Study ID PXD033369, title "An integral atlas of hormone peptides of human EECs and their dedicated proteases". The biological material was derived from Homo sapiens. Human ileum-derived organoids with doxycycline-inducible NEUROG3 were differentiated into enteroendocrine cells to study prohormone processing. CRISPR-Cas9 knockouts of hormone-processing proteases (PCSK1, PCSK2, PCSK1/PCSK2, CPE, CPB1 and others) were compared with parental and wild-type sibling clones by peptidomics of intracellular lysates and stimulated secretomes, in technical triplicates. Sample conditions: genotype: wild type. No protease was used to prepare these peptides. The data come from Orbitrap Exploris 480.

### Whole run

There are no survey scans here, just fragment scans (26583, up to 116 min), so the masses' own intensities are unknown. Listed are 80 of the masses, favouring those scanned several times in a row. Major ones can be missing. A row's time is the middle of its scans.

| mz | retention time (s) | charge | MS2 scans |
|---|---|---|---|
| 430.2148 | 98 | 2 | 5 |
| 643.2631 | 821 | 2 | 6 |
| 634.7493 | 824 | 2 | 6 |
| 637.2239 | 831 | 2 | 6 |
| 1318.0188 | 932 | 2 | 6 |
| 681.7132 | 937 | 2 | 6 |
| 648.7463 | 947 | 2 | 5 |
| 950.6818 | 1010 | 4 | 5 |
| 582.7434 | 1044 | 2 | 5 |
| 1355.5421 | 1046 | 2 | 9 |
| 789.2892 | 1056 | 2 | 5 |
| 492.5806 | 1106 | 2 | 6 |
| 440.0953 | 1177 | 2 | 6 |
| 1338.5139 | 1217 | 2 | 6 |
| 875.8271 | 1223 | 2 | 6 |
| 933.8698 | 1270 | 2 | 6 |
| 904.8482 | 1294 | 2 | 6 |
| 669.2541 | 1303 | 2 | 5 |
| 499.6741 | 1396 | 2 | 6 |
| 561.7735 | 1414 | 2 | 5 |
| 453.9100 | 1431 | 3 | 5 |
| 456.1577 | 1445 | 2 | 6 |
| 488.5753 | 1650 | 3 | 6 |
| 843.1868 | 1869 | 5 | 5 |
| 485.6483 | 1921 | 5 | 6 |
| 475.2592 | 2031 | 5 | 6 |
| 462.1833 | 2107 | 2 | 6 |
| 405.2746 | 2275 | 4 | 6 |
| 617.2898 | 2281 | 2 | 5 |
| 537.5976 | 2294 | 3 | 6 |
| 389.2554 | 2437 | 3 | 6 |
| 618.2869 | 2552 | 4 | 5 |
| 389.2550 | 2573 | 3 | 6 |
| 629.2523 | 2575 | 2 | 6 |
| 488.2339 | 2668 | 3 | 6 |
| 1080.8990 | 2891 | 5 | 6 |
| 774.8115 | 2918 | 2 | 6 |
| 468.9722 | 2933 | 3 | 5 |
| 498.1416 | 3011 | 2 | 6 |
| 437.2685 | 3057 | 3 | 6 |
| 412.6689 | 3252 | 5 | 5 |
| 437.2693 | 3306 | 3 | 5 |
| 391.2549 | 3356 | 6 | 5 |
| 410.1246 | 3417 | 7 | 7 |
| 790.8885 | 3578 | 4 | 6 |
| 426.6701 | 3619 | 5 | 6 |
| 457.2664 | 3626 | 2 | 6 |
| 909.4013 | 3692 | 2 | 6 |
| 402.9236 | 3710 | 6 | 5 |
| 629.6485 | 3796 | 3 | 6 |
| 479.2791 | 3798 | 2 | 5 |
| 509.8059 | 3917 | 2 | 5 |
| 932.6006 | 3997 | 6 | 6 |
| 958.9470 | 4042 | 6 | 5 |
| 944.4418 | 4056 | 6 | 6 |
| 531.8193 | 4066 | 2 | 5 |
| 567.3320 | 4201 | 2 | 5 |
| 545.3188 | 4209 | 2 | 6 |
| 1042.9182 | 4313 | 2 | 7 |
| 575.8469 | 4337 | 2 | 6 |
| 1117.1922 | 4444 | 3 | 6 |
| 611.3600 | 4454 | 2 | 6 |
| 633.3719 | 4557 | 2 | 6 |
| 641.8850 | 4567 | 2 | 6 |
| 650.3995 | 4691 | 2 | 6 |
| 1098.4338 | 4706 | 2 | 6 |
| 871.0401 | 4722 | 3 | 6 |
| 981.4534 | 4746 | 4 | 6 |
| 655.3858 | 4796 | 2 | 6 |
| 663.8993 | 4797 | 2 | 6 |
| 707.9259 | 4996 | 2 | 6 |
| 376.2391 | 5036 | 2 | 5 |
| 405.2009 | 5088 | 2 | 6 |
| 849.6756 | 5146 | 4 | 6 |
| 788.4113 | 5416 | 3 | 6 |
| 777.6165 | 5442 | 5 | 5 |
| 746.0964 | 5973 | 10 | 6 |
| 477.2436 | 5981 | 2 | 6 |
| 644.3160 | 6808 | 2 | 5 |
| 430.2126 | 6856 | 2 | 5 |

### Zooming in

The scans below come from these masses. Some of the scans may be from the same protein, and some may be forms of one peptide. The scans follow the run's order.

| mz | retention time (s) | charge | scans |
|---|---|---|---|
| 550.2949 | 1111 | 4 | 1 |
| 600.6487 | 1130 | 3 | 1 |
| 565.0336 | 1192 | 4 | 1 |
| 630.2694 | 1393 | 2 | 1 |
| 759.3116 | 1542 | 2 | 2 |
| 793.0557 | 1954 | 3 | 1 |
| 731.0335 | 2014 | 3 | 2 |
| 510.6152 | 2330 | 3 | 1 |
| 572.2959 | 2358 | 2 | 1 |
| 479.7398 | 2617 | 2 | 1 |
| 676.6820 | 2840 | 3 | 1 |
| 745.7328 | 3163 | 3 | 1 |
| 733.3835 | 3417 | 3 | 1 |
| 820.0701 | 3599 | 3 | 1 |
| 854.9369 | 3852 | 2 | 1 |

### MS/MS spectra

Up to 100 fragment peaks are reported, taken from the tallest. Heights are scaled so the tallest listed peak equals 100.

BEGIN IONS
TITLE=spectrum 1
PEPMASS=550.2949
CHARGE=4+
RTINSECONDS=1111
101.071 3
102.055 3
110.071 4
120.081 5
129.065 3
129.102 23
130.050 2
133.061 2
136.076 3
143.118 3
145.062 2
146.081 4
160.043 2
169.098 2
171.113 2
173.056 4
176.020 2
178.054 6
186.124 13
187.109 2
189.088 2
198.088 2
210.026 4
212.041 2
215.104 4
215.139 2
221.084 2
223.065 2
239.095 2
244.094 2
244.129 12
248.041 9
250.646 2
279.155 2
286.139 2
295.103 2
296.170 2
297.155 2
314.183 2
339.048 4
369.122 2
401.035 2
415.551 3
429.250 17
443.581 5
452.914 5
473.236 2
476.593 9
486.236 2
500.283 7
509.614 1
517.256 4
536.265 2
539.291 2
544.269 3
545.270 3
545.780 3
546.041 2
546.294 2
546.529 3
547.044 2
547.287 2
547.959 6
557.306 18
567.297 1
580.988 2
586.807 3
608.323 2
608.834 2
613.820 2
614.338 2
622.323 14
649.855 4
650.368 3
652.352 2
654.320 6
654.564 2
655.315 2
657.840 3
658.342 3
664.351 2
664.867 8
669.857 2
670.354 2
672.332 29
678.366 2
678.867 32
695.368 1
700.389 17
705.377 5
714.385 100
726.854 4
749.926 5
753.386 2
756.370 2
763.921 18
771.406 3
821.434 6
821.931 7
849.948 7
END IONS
Fragment ions: 244.129 y3+; 429.250 y5+; 500.283 y6+; 250.646 y6++; 557.306 y7+; 279.155 y7++; 672.332 y8+; 771.406 y9+; 586.807 b10++; 622.323 b11++; 678.867 b12++; 452.914 b12+++; 714.385 b13++; 476.593 b13+++; 763.921 b14++; 509.614 b14+++; 821.434 b15++; 547.959 b15+++; 849.948 b16++; 652.352 b19+++; 129.065 y2-H2O+; 654.320 y8-H2O+; 753.386 y9-H2O+; 669.857 b12-H2O++; 670.354 b12-NH3++; 705.377 b13-H2O++; 102.055 a1+; 215.139 a2+; 546.041 prec-NH3++++; 143.118 int(AV-CO); 145.062 int(DG-CO); 171.113 int(AV); 173.056 int(DG); 186.124 int(KG); 187.109 int(VD-CO); 215.104 int(VD); 244.094 int(DGA); 286.139 int(AVD); 314.183 int(GAGK); 546.294 prec-NH3++++ isotope; 821.931 b15++ isotope
Leading candidate: EIRKGESRSEALAVDGAGKPGA (prob. 90%)

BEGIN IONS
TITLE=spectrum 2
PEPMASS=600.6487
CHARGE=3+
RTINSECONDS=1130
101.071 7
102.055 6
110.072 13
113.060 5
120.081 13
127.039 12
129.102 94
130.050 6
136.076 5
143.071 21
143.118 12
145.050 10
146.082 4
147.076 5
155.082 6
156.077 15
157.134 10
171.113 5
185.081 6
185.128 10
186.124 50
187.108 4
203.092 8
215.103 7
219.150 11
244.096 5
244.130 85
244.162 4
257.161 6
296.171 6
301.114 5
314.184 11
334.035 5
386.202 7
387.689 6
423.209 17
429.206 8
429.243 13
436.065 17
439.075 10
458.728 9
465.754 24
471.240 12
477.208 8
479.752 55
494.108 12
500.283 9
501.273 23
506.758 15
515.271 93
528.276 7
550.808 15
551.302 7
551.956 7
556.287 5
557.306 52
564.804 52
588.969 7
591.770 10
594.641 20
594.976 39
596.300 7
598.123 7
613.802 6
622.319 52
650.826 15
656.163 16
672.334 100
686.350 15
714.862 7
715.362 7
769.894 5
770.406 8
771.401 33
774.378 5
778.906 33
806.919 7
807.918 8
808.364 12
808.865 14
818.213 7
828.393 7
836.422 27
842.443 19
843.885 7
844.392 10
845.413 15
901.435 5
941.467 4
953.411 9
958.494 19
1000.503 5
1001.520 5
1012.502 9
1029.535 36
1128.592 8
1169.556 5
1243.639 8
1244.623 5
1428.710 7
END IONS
Against scan 1, this peptide measures about 398.23 Da lighter. Recurring here: scan 1's y3+, y5+, y6+, y7+, y8+ and y9+. Moved by the same mass, divided by the ion's charge: scan 1's b10++ to 387.689 (b7++ here), b11++ to 423.209 (b8++ here), b12++ to 479.752 (b9++ here), b13++ to 515.271 (b10++ here), b14++ to 564.804 (b11++ here).
Fragment ions: 147.076 y2+; 244.130 y3+; 429.243 y5+; 500.283 y6+; 557.306 y7+; 672.334 y8+; 771.401 y9+; 386.202 y9++; 842.443 y10+; 807.918 y17++; 836.422 y18++; 186.124 b2+; 774.378 b7+; 387.689 b7++; 845.413 b8+; 423.209 b8++; 958.494 b9+; 479.752 b9++; 1029.535 b10+; 515.271 b10++; 1128.592 b11+; 564.804 b11++; 1243.639 b12+; 622.319 b12++; 650.826 b13++; 686.350 b14++; 1428.710 b15+; 714.862 b15++; 778.906 b16++; 828.393 b8-NH3+; 941.467 b9-NH3+; 471.240 b9-NH3++; 1012.502 b10-NH3+; 506.758 b10-NH3++; 556.287 b11-NH3++; 613.802 b12-NH3++; 769.894 b16-H2O++; 594.641 prec-H2O+++; 594.976 prec-NH3+++; 143.118 int(AV-CO); 155.082 int(PG); 157.134 int(AL-CO); 171.113 int(AV); 185.128 int(AL); 187.108 int(VD-CO); 215.103 int(VD); 257.161 int(AGK); 301.114 int(DGAG); 314.184 int(GAGK); 102.055 immonium E; 715.362 b15++ isotope
Leading candidate: KGESRSEALAVDGAGKPGA (prob. 99%)

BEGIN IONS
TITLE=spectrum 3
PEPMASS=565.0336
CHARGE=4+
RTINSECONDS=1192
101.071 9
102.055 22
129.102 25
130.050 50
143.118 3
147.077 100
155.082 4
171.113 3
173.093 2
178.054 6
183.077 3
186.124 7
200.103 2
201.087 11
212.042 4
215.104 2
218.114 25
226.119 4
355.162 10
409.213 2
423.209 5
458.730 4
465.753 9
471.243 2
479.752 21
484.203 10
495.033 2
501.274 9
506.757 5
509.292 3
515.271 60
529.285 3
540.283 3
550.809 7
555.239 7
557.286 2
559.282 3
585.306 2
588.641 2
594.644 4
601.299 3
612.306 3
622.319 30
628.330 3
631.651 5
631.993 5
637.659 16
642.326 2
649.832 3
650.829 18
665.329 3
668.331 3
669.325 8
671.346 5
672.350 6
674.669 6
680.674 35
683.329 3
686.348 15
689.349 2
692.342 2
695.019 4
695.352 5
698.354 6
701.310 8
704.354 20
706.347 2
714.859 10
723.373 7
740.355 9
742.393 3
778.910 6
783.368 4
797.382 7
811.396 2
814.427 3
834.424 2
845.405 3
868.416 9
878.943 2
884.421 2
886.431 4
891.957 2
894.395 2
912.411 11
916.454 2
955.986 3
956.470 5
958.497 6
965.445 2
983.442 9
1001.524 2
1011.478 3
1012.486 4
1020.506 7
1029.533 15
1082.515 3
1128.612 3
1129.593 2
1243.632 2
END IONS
Compared with scan 2, this peptide measures about 457.18 Da heavier. The peaks in common include scan 2's b10++, b11+, b12+, b12++, b13++, b14++, b15++ and b16++. Moved by the same mass: that scan's y3+ to 701.310 (y7+ here), y5+ to 886.431 (y9+ here).
Fragment ions: 147.077 y1+; 218.114 y2+; 701.310 y7+; 886.431 y9+; 186.124 b2+; 845.405 b8+; 423.209 b8++; 958.497 b9+; 479.752 b9++; 1029.533 b10+; 515.271 b10++; 1128.612 b11+; 1243.632 b12+; 622.319 b12++; 650.829 b13++; 686.348 b14++; 714.859 b15++; 778.910 b16++; 594.644 b19+++; 955.986 b20++; 637.659 b20+++; 1020.506 b21++; 680.674 b21+++; 704.354 b22+++; 130.050 y1-NH3+; 200.103 y2-H2O+; 201.087 y2-NH3+; 811.396 y8-H2O+; 868.416 y9-H2O+; 471.243 b9-NH3++; 506.757 b10-NH3++; 706.347 b15-NH3++; 143.118 int(AV-CO); 155.082 int(PG); 171.113 int(AV); 215.104 int(VD); 226.119 int(PGA); 355.162 int(PGAE); 484.203 int(PGAEE); 555.239 int(PGAEEA); 101.071 immonium Q; 102.055 immonium E
Leading candidate: KGESRSEALAVDGAGKPGAEEAQ (prob. 99%)

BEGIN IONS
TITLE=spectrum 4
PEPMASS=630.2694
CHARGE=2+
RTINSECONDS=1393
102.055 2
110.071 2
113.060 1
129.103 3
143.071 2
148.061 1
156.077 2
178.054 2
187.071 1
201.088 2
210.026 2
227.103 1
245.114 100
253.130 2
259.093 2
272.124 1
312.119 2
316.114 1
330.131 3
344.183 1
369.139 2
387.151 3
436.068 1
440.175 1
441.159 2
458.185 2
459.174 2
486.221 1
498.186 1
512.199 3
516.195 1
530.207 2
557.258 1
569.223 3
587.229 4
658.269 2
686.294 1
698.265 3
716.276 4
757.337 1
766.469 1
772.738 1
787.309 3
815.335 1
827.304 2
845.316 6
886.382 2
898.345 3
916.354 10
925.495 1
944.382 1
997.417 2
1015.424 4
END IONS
Fragment ions: 148.061 y1+; 245.114 y2+; 344.183 y3+; 259.093 b2+; 330.131 b3+; 459.174 b4+; 530.207 b5+; 587.229 b6+; 716.276 b7+; 845.316 b8+; 916.354 b9+; 1015.424 b10+; 227.103 y2-H2O+; 312.119 b3-H2O+; 441.159 b4-H2O+; 512.199 b5-H2O+; 569.223 b6-H2O+; 698.265 b7-H2O+; 827.304 b8-H2O+; 898.345 b9-H2O+; 997.417 b10-H2O+; 102.055 a1+; 187.071 int(GE); 201.088 int(EA); 272.124 int(AEA); 316.114 int(GEE); 387.151 int(EAGE)
Leading candidate: EEAEAGEEAVPE (prob. 99%)

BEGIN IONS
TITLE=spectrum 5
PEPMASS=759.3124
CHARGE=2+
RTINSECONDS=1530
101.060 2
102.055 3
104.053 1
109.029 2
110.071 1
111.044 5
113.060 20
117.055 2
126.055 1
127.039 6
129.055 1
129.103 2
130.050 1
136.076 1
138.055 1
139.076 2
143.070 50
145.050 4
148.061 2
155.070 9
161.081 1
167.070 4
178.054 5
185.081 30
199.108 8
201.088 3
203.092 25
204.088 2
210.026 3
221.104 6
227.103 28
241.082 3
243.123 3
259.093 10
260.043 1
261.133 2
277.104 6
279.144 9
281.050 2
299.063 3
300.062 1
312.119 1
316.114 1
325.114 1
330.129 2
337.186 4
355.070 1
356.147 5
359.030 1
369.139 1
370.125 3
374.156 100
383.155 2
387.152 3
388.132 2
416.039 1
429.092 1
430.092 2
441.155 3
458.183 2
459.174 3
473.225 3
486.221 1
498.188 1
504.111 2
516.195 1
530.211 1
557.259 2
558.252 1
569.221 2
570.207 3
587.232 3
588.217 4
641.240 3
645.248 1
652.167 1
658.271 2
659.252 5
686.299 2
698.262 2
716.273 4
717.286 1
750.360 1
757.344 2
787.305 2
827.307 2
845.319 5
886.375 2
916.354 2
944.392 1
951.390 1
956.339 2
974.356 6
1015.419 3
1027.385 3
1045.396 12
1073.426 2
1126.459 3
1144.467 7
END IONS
Against scan 4, the neutral mass is about 258.09 Da heavier. Recurring here: scan 4's b2+ and y1+. Moved by the same mass: scan 4's b3+ to 588.217 (b5+ here), b6+ to 845.319 (b8+ here), b7+ to 974.356 (b9+ here).
Fragment ions: 148.061 y1+; 277.104 y2+; 374.156 y3+; 473.225 y4+; 259.093 b2+; 388.132 b3+; 459.174 b4+; 588.217 b5+; 659.252 b6+; 716.273 b7+; 845.319 b8+; 974.356 b9+; 1045.396 b10+; 1144.467 b11+; 130.050 y1-H2O+; 356.147 y3-H2O+; 241.082 b2-H2O+; 370.125 b3-H2O+; 570.207 b5-H2O+; 641.240 b6-H2O+; 698.262 b7-H2O+; 827.307 b8-H2O+; 1027.385 b10-H2O+; 1126.459 b11-H2O+; 102.055 a1+; 312.119 int(EEA-H2O); 316.114 int(GEE); 330.129 int(EEA); 387.152 int(EAGE)
Leading candidate: EEEAEAGEEAVPEE (prob. 99%)

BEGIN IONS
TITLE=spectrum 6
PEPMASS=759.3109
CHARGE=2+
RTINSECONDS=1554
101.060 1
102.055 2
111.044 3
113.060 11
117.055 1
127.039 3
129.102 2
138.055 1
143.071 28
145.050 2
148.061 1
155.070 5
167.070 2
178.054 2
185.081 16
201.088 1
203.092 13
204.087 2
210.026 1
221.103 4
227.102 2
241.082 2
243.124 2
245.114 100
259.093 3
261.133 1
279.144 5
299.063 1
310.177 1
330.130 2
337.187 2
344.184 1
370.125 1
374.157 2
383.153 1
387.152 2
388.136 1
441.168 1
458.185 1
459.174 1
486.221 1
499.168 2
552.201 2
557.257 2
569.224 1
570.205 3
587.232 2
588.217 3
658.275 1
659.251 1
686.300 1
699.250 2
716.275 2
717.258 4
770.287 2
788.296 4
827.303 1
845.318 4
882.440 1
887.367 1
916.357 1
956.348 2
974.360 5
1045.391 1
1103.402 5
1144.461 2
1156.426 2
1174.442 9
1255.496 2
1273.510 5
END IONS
Against scan 4, the neutral mass is about 258.08 Da heavier. The peaks in common include that scan's b2+, y1+, y2+ and y3+. Moved by the same mass: that scan's b3+ to 588.217 (b5+ here), b4+ to 717.258 (b6+ here), b5+ to 788.296 (b7+ here), b6+ to 845.318 (b8+ here), b7+ to 974.360 (b9+ here).
Fragment ions: 148.061 y1+; 245.114 y2+; 344.184 y3+; 259.093 b2+; 388.136 b3+; 588.217 b5+; 717.258 b6+; 788.296 b7+; 845.318 b8+; 974.360 b9+; 1103.402 b10+; 1174.442 b11+; 1273.510 b12+; 227.102 y2-H2O+; 241.082 b2-H2O+; 370.125 b3-H2O+; 499.168 b4-H2O+; 570.205 b5-H2O+; 699.250 b6-H2O+; 770.287 b7-H2O+; 827.303 b8-H2O+; 956.348 b9-H2O+; 1156.426 b11-H2O+; 1255.496 b12-H2O+; 102.055 a1+; 201.088 int(EA); 330.130 int(EEA); 387.152 int(EAGE); 459.174 int(EEEA)
Leading candidate: EEEEAEAGEEAVPE (prob. 99%)

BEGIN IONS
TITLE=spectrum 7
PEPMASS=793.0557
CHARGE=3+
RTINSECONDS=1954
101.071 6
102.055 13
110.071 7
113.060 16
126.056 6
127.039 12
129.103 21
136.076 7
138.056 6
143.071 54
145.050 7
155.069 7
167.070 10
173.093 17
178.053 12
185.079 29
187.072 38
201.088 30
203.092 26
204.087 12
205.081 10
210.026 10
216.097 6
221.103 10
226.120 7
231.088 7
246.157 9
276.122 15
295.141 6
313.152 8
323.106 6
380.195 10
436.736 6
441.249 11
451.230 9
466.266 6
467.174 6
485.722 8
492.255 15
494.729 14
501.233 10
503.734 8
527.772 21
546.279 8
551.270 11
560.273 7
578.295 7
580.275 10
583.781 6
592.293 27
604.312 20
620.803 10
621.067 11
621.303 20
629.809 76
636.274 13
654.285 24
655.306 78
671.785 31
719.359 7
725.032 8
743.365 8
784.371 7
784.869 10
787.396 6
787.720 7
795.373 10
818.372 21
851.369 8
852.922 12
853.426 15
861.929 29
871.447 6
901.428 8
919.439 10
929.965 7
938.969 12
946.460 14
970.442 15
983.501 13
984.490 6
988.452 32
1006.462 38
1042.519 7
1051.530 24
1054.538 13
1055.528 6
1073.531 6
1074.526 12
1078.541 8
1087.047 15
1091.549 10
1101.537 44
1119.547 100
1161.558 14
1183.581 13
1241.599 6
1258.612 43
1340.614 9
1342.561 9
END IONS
Fragment ions: 205.081 y2+; 276.122 y3+; 501.233 y5+; 655.306 y7+; 818.372 y8+; 946.460 y9+; 1074.526 y10+; 1161.558 y11+; 1258.612 y12+; 629.809 y12++; 201.088 b2+; 654.285 b6+; 919.439 b9+; 1006.462 b10+; 503.734 b10++; 1119.547 b11+; 560.273 b11++; 861.929 b16++; 938.969 b18++; 1051.530 b20++; 1087.047 b21++; 187.072 y2-H2O+; 620.803 y12-H2O++; 621.303 y12-NH3++; 636.274 b6-H2O+; 901.428 b9-H2O+; 988.452 b10-H2O+; 494.729 b10-H2O++; 1101.537 b11-H2O+; 551.270 b11-H2O++; 852.922 b16-H2O++; 929.965 b18-H2O++; 1042.519 b20-H2O++; 102.055 a1+; 173.093 a2+; 1091.549 a11+; 216.097 int(TN); 226.120 int(PQ); 295.141 int(PSQ-H2O); 313.152 int(PSQ); 380.195 int(PGPQ); 441.249 int(PSQK); 451.230 int(PGPQA); 466.266 int(PPASL); 580.275 int(PGPQAE); 604.312 int(PSQKY); 101.071 immonium Q; 110.071 immonium H; 136.076 immonium Y; 853.426 b16-H2O++ isotope
Leading candidate: EATNTHPPASLPSQKYPGPQAEG (prob. 99%)

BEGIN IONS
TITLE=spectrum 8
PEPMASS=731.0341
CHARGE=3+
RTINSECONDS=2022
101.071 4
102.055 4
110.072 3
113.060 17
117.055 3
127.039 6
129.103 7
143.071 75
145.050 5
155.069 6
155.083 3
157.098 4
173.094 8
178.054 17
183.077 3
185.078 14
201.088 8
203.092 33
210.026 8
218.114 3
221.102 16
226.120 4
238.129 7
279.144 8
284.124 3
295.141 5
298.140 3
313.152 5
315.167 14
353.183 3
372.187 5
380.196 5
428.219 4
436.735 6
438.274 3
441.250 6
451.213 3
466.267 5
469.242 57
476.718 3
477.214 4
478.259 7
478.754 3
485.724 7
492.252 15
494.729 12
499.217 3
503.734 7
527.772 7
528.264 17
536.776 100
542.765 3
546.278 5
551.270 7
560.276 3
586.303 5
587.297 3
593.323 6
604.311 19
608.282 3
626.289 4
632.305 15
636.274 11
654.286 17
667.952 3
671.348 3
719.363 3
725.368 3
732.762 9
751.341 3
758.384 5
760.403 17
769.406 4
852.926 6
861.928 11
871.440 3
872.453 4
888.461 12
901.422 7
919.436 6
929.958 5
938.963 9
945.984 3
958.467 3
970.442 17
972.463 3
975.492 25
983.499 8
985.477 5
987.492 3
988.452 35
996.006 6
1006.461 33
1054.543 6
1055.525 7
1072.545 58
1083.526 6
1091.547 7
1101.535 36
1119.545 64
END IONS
Compared with scan 7, this peptide measures about 186.06 Da lighter. The peaks in common include scan 7's b6+, b9+, b10+, b10++, b11+, b11++, b16++ and b18++. Moved by the same mass: that scan's y5+ to 315.167 (y3+ here), y7+ to 469.242 (y5+ here), y8+ to 632.305 (y6+ here), y9+ to 760.403 (y7+ here), y10+ to 888.461 (y8+ here).
Fragment ions: 218.114 y2+; 315.167 y3+; 372.187 y4+; 469.242 y5+; 632.305 y6+; 760.403 y7+; 888.461 y8+; 975.492 y9+; 1072.545 y10+; 536.776 y10++; 593.323 y11++; 769.406 y15++; 996.006 y19++; 201.088 b2+; 654.286 b6+; 751.341 b7+; 919.436 b9+; 1006.461 b10+; 503.734 b10++; 1119.545 b11+; 560.276 b11++; 861.928 b16++; 938.963 b18++; 987.492 b19++; 298.140 y3-NH3+; 871.440 y8-NH3+; 958.467 y9-NH3+; 1054.543 y10-H2O+; 1055.525 y10-NH3+; 527.772 y10-H2O++; 528.264 y10-NH3++; 183.077 b2-H2O+; 284.124 b3-H2O+; 499.217 b5-H2O+; 636.274 b6-H2O+; 901.422 b9-H2O+; 451.213 b9-H2O++; 988.452 b10-H2O+; 494.729 b10-H2O++; 1101.535 b11-H2O+; 551.270 b11-H2O++; 852.926 b16-H2O++; 929.958 b18-H2O++; 102.055 a1+; 173.094 a2+; 626.289 a6+; 1091.547 a11+; 155.083 int(PG); 226.120 int(PQ); 295.141 int(PSQ-H2O); 313.152 int(PSQ); 353.183 int(PPAS); 380.196 int(PGPQ); 441.250 int(PSQK); 466.267 int(PPASL); 604.311 int(PSQKY); 101.071 immonium Q; 110.072 immonium H
Leading candidate: EATNTHPPASLPSQKYPGPQA (prob. 99%)

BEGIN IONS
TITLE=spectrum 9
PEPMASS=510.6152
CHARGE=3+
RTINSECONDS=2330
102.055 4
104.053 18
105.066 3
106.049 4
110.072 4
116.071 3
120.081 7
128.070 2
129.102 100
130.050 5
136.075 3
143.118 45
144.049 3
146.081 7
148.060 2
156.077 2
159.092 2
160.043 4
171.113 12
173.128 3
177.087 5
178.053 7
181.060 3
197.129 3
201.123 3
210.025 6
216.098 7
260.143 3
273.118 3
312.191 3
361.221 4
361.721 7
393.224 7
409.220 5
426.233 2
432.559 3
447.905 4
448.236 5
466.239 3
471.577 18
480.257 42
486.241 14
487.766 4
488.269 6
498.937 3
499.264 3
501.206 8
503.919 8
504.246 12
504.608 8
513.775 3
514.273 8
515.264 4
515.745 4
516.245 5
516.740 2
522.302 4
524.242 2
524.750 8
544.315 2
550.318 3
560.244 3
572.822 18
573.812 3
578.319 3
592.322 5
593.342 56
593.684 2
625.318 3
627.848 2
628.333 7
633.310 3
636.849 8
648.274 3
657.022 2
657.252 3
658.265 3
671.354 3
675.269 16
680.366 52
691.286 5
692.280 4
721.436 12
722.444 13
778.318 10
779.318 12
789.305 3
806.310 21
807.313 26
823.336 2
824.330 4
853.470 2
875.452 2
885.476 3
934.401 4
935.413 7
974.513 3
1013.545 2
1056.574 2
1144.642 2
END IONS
Fragment ions: 177.087 y2+; 875.452 y8+; 974.513 y9+; 487.766 y9++; 544.315 y10++; 1144.642 y11+; 572.822 y11++; 636.849 y12++; 680.366 y13++; 171.113 b2+; 592.322 b11++; 627.848 y12-H2O++; 628.333 y12-NH3++; 671.354 y13-H2O++; 143.118 a2+; 504.608 prec-H2O+++; 273.118 int(SQG); 102.055 immonium E
Leading candidate: GLSQGLVDREKGLSA (prob. 99%)
Another precursor seems to contribute: DNRDSSMKLSFRA (3+), giving 393.224 y3+; 480.257 y4+; 501.206 b4+; 593.342 y5+; 675.269 b6+; 721.436 y6+; 806.310 b7+; 934.401 b8+

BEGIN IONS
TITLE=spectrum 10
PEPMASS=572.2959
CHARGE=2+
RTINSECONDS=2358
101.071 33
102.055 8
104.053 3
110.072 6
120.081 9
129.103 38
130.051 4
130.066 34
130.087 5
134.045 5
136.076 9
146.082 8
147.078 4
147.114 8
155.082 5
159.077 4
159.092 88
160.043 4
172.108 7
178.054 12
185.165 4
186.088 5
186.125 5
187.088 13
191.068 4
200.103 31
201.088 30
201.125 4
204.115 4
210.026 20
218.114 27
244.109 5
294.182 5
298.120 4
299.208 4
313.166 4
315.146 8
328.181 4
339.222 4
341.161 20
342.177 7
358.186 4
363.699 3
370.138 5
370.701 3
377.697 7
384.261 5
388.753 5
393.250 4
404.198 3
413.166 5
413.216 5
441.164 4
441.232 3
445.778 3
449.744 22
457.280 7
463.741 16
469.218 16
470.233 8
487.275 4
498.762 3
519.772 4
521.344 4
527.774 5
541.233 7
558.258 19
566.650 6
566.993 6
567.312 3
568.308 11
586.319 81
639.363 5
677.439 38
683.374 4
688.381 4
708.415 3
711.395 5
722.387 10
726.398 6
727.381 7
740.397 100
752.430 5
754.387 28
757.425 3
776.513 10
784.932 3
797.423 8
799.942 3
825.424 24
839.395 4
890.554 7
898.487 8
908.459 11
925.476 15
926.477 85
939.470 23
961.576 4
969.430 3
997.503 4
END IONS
Fragment ions: 218.114 y2+; 404.198 y3+; 186.125 b2+; 299.208 b3+; 457.280 b5+; 586.319 b6+; 683.374 b7+; 740.397 b8+; 370.701 b8++; 926.477 b9+; 463.741 b9++; 527.774 b10++; 200.103 y2-H2O+; 201.088 y2-NH3+; 568.308 b6-H2O+; 722.387 b8-H2O+; 908.459 b9-H2O+; 898.487 a9+; 155.082 int(PG); 159.077 int(SA); 201.125 int(LS); 244.109 int(GW); 315.146 int(WQ); 341.161 int(PGW); 469.218 int(PGWQ); 101.071 immonium Q; 102.055 immonium E; 159.092 immonium W
Leading candidate: KGLSAEPGWQA (prob. 99%)

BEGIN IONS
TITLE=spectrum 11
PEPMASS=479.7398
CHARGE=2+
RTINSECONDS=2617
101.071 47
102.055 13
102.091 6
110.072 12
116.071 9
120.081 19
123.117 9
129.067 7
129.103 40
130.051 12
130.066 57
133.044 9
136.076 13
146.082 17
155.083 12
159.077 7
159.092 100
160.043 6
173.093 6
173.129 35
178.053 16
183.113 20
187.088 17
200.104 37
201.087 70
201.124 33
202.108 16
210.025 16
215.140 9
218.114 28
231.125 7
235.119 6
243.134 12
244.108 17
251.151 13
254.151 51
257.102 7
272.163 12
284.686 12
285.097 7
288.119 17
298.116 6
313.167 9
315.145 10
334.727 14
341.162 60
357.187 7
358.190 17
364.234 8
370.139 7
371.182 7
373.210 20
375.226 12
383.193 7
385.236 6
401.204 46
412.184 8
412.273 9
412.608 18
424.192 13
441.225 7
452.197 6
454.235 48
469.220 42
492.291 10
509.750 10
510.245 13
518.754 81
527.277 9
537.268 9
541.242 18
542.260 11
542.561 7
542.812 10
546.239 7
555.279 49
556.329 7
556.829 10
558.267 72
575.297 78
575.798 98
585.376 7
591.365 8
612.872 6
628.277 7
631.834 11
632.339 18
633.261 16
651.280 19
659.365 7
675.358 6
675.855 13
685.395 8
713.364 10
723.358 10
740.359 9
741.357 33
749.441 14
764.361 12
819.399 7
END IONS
Compared with scan 10, this peptide measures about 185.11 Da lighter. Shared peaks include scan 10's y2+. Shifted by that mass: that scan's b5+ to 272.163 (b3+ here), b6+ to 401.204 (b4+ here), b8+ to 555.279 (b6+ here), b9+ to 741.357 (b7+ here).
Fragment ions: 218.114 y2+; 558.267 y5+; 201.124 b2+; 272.163 b3+; 401.204 b4+; 555.279 b6+; 741.357 b7+; 200.104 y2-H2O+; 201.087 y2-NH3+; 541.242 y5-NH3+; 183.113 b2-H2O+; 254.151 b3-H2O+; 383.193 b4-H2O+; 537.268 b6-H2O+; 173.129 a2+; 373.210 a4+; 713.364 a7+; 288.119 int(SAE); 341.162 int(PGW); 469.220 int(PGWQ); 101.071 immonium Q; 102.055 immonium E; 159.092 immonium W
Leading candidate: LSAEPGWQA (prob. 90%)

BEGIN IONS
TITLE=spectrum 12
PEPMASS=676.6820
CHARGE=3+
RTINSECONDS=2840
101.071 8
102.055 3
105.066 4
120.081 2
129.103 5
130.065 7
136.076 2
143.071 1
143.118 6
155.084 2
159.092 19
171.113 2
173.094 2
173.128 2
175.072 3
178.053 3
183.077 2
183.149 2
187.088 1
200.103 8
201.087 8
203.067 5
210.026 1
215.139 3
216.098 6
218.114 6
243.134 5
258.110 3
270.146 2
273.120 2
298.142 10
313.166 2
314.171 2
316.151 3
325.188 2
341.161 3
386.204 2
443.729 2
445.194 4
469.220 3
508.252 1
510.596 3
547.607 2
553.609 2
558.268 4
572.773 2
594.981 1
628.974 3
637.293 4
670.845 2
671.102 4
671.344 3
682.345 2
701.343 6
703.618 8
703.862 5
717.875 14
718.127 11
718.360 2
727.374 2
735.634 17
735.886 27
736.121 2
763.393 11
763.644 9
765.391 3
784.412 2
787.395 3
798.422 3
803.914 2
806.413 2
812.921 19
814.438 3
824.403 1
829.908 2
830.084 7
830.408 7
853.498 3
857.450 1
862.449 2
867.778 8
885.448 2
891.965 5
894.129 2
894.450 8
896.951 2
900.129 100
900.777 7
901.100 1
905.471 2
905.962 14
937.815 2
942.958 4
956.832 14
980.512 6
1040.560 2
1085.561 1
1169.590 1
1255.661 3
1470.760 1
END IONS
Compared with scan 10, this peptide measures about 884.45 Da heavier. The peaks in common include scan 10's y2+. Moved by the same mass, divided by the ion's charge: scan 10's b6+ to 1470.760 (b14+ here), b8++ to 812.921 (b16++ here), b9++ to 905.962 (b17++ here).
Fragment ions: 218.114 y2+; 558.268 y5+; 216.098 b2+; 273.120 b3+; 386.204 b4+; 885.448 b8+; 1470.760 b14+; 735.886 b14++; 784.412 b15++; 812.921 b16++; 905.962 b17++; 200.103 y2-H2O+; 201.087 y2-NH3+; 727.374 b14-NH3++; 803.914 b16-H2O++; 896.951 b17-H2O++; 857.450 a8+; 298.142 int(AEP); 341.161 int(PGW); 469.220 int(PGWQ); 101.071 immonium Q; 102.055 immonium E; 159.092 immonium W
Leading candidate: SQGLVDREKGLSAEPGWQA (prob. 90%)

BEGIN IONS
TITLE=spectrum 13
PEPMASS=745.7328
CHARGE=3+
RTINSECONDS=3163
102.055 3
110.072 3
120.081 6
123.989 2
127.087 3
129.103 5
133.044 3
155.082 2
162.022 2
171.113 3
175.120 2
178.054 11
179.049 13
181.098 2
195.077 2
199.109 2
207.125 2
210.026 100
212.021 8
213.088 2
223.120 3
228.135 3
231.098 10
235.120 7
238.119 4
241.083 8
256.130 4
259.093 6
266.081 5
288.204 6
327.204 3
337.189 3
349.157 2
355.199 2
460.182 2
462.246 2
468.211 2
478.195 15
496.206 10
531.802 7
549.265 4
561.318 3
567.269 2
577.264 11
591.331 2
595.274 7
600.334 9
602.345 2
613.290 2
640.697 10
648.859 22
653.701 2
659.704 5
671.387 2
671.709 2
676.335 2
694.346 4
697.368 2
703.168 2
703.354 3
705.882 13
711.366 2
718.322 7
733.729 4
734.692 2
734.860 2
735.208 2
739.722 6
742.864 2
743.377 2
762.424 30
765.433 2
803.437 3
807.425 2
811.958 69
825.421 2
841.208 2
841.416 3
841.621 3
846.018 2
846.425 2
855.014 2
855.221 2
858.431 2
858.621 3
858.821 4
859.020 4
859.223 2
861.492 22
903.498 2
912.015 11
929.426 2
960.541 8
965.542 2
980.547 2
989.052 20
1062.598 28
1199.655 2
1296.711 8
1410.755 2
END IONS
Fragment ions: 175.120 y1+; 288.204 y2+; 765.433 y6+; 965.542 y8+; 1062.598 y9+; 531.802 y9++; 1199.655 y10+; 600.334 y10++; 1296.711 y11+; 648.859 y11++; 1410.755 y12+; 705.882 y12++; 762.424 y13++; 811.958 y14++; 861.492 y15++; 912.015 y16++; 960.541 y17++; 640.697 y17+++; 989.052 y18++; 659.704 y18+++; 259.093 b2+; 613.290 b6+; 591.331 y10-H2O++; 697.368 y12-NH3++; 803.437 y14-NH3++; 903.498 y16-NH3++; 980.547 y18-NH3++; 241.083 b2-H2O+; 496.206 b5-H2O+; 595.274 b6-H2O+; 694.346 b7-H2O+; 807.425 b8-H2O+; 102.055 a1+; 231.098 a2+; 127.087 int(GP-CO); 155.082 int(GP); 171.113 int(LG); 181.098 int(PT-H2O); 199.109 int(PT); 207.125 int(PH-CO); 228.135 int(LN); 235.120 int(PH); 238.119 int(GPT-H2O); 256.130 int(GPT); 327.204 int(VLN); 355.199 int(GPTV); 462.246 int(LNPH); 110.072 immonium H
Leading candidate: EEGPTVVLNPHPSLGYKEIR (prob. 99%)

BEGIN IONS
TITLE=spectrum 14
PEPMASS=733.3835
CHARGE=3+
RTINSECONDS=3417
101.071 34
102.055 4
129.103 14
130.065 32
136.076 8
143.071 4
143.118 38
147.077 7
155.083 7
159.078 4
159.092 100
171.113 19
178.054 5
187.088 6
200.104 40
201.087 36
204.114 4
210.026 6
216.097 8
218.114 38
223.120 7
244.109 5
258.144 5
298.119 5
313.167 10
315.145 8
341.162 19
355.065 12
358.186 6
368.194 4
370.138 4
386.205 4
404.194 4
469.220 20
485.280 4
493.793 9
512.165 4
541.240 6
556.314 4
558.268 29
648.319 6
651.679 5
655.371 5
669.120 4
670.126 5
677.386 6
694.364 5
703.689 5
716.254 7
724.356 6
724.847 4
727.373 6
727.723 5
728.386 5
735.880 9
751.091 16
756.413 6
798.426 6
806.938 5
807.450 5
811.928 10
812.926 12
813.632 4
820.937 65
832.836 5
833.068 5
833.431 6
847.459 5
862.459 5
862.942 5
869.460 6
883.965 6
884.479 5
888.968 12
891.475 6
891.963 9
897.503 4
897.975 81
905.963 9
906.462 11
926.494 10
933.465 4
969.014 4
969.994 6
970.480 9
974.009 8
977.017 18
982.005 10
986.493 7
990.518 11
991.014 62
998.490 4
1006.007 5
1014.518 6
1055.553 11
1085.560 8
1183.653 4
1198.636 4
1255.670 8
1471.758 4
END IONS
Compared with scan 12, the neutral mass is about 170.10 Da heavier. Shared peaks include that scan's y2+ and y5+. Moved by the same mass, divided by the ion's charge: that scan's b2+ to 386.205 (b4+ here), b4+ to 556.314 (b6+ here), b8+ to 1055.553 (b10+ here), b14++ to 820.937 (b16++ here), b15++ to 869.460 (b17++ here).
Fragment ions: 218.114 y2+; 404.194 y3+; 558.268 y5+; 1014.518 y19++; 171.113 b2+; 258.144 b3+; 386.205 b4+; 556.314 b6+; 655.371 b7+; 1055.553 b10+; 1183.653 b11+; 677.386 b13++; 756.413 b15++; 820.937 b16++; 869.460 b17++; 897.975 b18++; 991.014 b19++; 200.104 y2-H2O+; 201.087 y2-NH3+; 541.240 y5-NH3+; 1006.007 y19-NH3++; 368.194 b4-H2O+; 811.928 b16-H2O++; 888.968 b18-H2O++; 982.005 b19-H2O++; 143.118 a2+; 727.373 prec-H2O+++; 155.083 int(PG); 159.078 int(SA); 216.097 int(SQ); 244.109 int(GW); 315.145 int(WQ); 341.162 int(PGW); 469.220 int(PGWQ); 101.071 immonium Q; 102.055 immonium E; 159.092 immonium W
Leading candidate: GLSQGLVDREKGLSAEPGWQA (prob. 99%)

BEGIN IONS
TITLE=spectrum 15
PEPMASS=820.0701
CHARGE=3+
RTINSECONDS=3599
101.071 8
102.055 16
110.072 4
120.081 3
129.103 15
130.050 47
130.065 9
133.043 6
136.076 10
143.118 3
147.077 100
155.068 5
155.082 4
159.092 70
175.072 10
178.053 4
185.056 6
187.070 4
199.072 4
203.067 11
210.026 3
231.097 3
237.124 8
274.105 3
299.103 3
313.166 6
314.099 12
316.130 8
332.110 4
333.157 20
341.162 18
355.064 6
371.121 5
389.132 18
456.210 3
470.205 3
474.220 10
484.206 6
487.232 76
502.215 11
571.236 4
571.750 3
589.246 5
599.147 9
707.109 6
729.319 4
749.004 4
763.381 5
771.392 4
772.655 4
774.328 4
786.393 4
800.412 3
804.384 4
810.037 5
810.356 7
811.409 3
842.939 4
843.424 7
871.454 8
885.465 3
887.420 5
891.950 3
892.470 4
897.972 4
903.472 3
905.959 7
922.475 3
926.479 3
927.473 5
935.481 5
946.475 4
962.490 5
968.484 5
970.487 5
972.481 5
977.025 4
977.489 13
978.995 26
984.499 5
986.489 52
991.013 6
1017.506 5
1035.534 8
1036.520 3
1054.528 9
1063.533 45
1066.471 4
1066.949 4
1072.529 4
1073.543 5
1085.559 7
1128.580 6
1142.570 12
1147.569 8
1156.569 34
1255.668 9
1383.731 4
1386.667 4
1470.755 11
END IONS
Fragment ions: 147.077 y1+; 333.157 y2+; 487.232 y4+; 1072.529 y10+; 871.454 y16++; 935.481 y17++; 978.995 y18++; 1035.534 y19++; 1128.580 y21++; 203.067 b2+; 332.110 b3+; 389.132 b4+; 502.215 b5+; 589.246 b6+; 774.328 b8+; 887.420 b9+; 986.489 b10+; 1386.667 b13+; 786.393 b15++; 842.939 b16++; 1063.533 b21++; 1156.569 b22++; 130.050 y1-NH3+; 316.130 y2-NH3+; 470.205 y4-NH3+; 1054.528 y10-H2O+; 926.479 y17-H2O++; 970.487 y18-NH3++; 185.056 b2-H2O+; 314.099 b3-H2O+; 371.121 b4-H2O+; 484.206 b5-H2O+; 571.236 b6-H2O+; 968.484 b10-H2O+; 977.489 b19-H2O++; 1147.569 b22-H2O++; 175.072 a2+; 474.220 a5+; 155.082 int(PG); 187.070 int(EG); 274.105 int(SEG); 341.162 int(PGW); 101.071 immonium Q; 102.055 immonium E; 159.092 immonium W
Leading candidate: DSEGLSQGLVDREKGLSAEPGWQ (prob. 99%)

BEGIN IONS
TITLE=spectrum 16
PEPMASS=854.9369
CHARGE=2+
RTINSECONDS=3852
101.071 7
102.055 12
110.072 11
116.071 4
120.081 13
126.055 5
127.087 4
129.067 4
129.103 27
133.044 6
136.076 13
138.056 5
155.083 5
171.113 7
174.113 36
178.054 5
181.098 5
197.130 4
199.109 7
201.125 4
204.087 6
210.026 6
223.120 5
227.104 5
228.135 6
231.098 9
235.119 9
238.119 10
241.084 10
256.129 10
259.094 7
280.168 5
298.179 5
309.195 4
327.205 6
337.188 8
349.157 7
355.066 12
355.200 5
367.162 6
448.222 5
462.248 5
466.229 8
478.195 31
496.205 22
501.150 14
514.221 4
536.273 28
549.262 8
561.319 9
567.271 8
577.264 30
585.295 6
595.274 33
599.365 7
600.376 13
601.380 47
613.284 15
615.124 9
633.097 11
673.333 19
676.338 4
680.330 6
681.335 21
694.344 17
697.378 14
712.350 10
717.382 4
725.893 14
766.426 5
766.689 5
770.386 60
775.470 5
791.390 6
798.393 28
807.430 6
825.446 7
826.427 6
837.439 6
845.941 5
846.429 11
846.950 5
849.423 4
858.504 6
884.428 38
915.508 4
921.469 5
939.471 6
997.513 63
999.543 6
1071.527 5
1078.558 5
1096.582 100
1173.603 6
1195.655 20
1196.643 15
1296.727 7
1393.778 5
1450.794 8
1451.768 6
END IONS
Relative to scan 13, this peptide measures about 526.32 Da lighter. Recurring here: scan 13's b2+ and b6+. Shifted by that mass, divided by the ion's charge: scan 13's y9+ to 536.273 (y5+ here), y10+ to 673.333 (y6+ here), y11+ to 770.386 (y7+ here), y12+ to 884.428 (y8+ here), y17++ to 697.378 (y13++ here).
Fragment ions: 536.273 y5+; 673.333 y6+; 770.386 y7+; 884.428 y8+; 997.513 y9+; 1096.582 y10+; 1195.655 y11+; 697.378 y13++; 1450.794 y14+; 725.893 y14++; 259.094 b2+; 514.221 b5+; 613.284 b6+; 712.350 b7+; 825.446 b8+; 939.471 b9+; 1173.603 b11+; 1078.558 y10-H2O+; 717.382 y14-NH3++; 241.084 b2-H2O+; 496.205 b5-H2O+; 595.274 b6-H2O+; 694.344 b7-H2O+; 807.430 b8-H2O+; 921.469 b9-H2O+; 102.055 a1+; 231.098 a2+; 845.941 prec-H2O++; 846.429 prec-NH3++; 127.087 int(GP-CO); 155.083 int(GP); 171.113 int(LG); 181.098 int(PT-H2O); 199.109 int(PT); 201.125 int(TV); 228.135 int(LN); 235.119 int(PH); 238.119 int(GPT-H2O); 256.129 int(GPT); 280.168 int(PTV-H2O); 298.179 int(PTV); 327.205 int(VLN); 355.200 int(GPTV); 462.248 int(LNPH); 110.072 immonium H; 136.076 immonium Y
Leading candidate: EEGPTVVLNPHPSLGY (prob. 99%)

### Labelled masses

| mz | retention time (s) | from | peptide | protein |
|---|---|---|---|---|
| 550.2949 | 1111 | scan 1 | EIRKGESRSEALAVDGAGKPGA | CHGA |
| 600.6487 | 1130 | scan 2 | KGESRSEALAVDGAGKPGA | CHGA |
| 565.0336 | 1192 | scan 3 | KGESRSEALAVDGAGKPGAEEAQ | CHGA |
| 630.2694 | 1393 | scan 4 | EEAEAGEEAVPE | CHGA |
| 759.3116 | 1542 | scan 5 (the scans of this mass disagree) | EEEAEAGEEAVPEE | CHGA |
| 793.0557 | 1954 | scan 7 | EATNTHPPASLPSQKYPGPQAEG | CHGA |
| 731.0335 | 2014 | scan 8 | EATNTHPPASLPSQKYPGPQA | CHGA |
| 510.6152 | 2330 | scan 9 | GLSQGLVDREKGLSA | CHGA |
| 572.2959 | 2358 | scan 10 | KGLSAEPGWQA | CHGA |
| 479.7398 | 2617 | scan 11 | LSAEPGWQA | CHGA |
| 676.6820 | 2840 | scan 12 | SQGLVDREKGLSAEPGWQA | CHGA |
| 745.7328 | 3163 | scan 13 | EEGPTVVLNPHPSLGYKEIR | CHGA |
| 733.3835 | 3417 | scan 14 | GLSQGLVDREKGLSAEPGWQA | CHGA |
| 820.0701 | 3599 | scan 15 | DSEGLSQGLVDREKGLSAEPGWQ | CHGA |
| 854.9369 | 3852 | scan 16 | EEGPTVVLNPHPSLGY | CHGA |

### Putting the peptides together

- Scans 1, 2, 3, 4, 5, 6, 7, 8, 9, 10, 11, 12, 13, 14, 15 and 16: 16 peptides of Chromogranin-A (CHGA, P10645). These scans cover residues 179-225 and 233-289 of its 457 residues.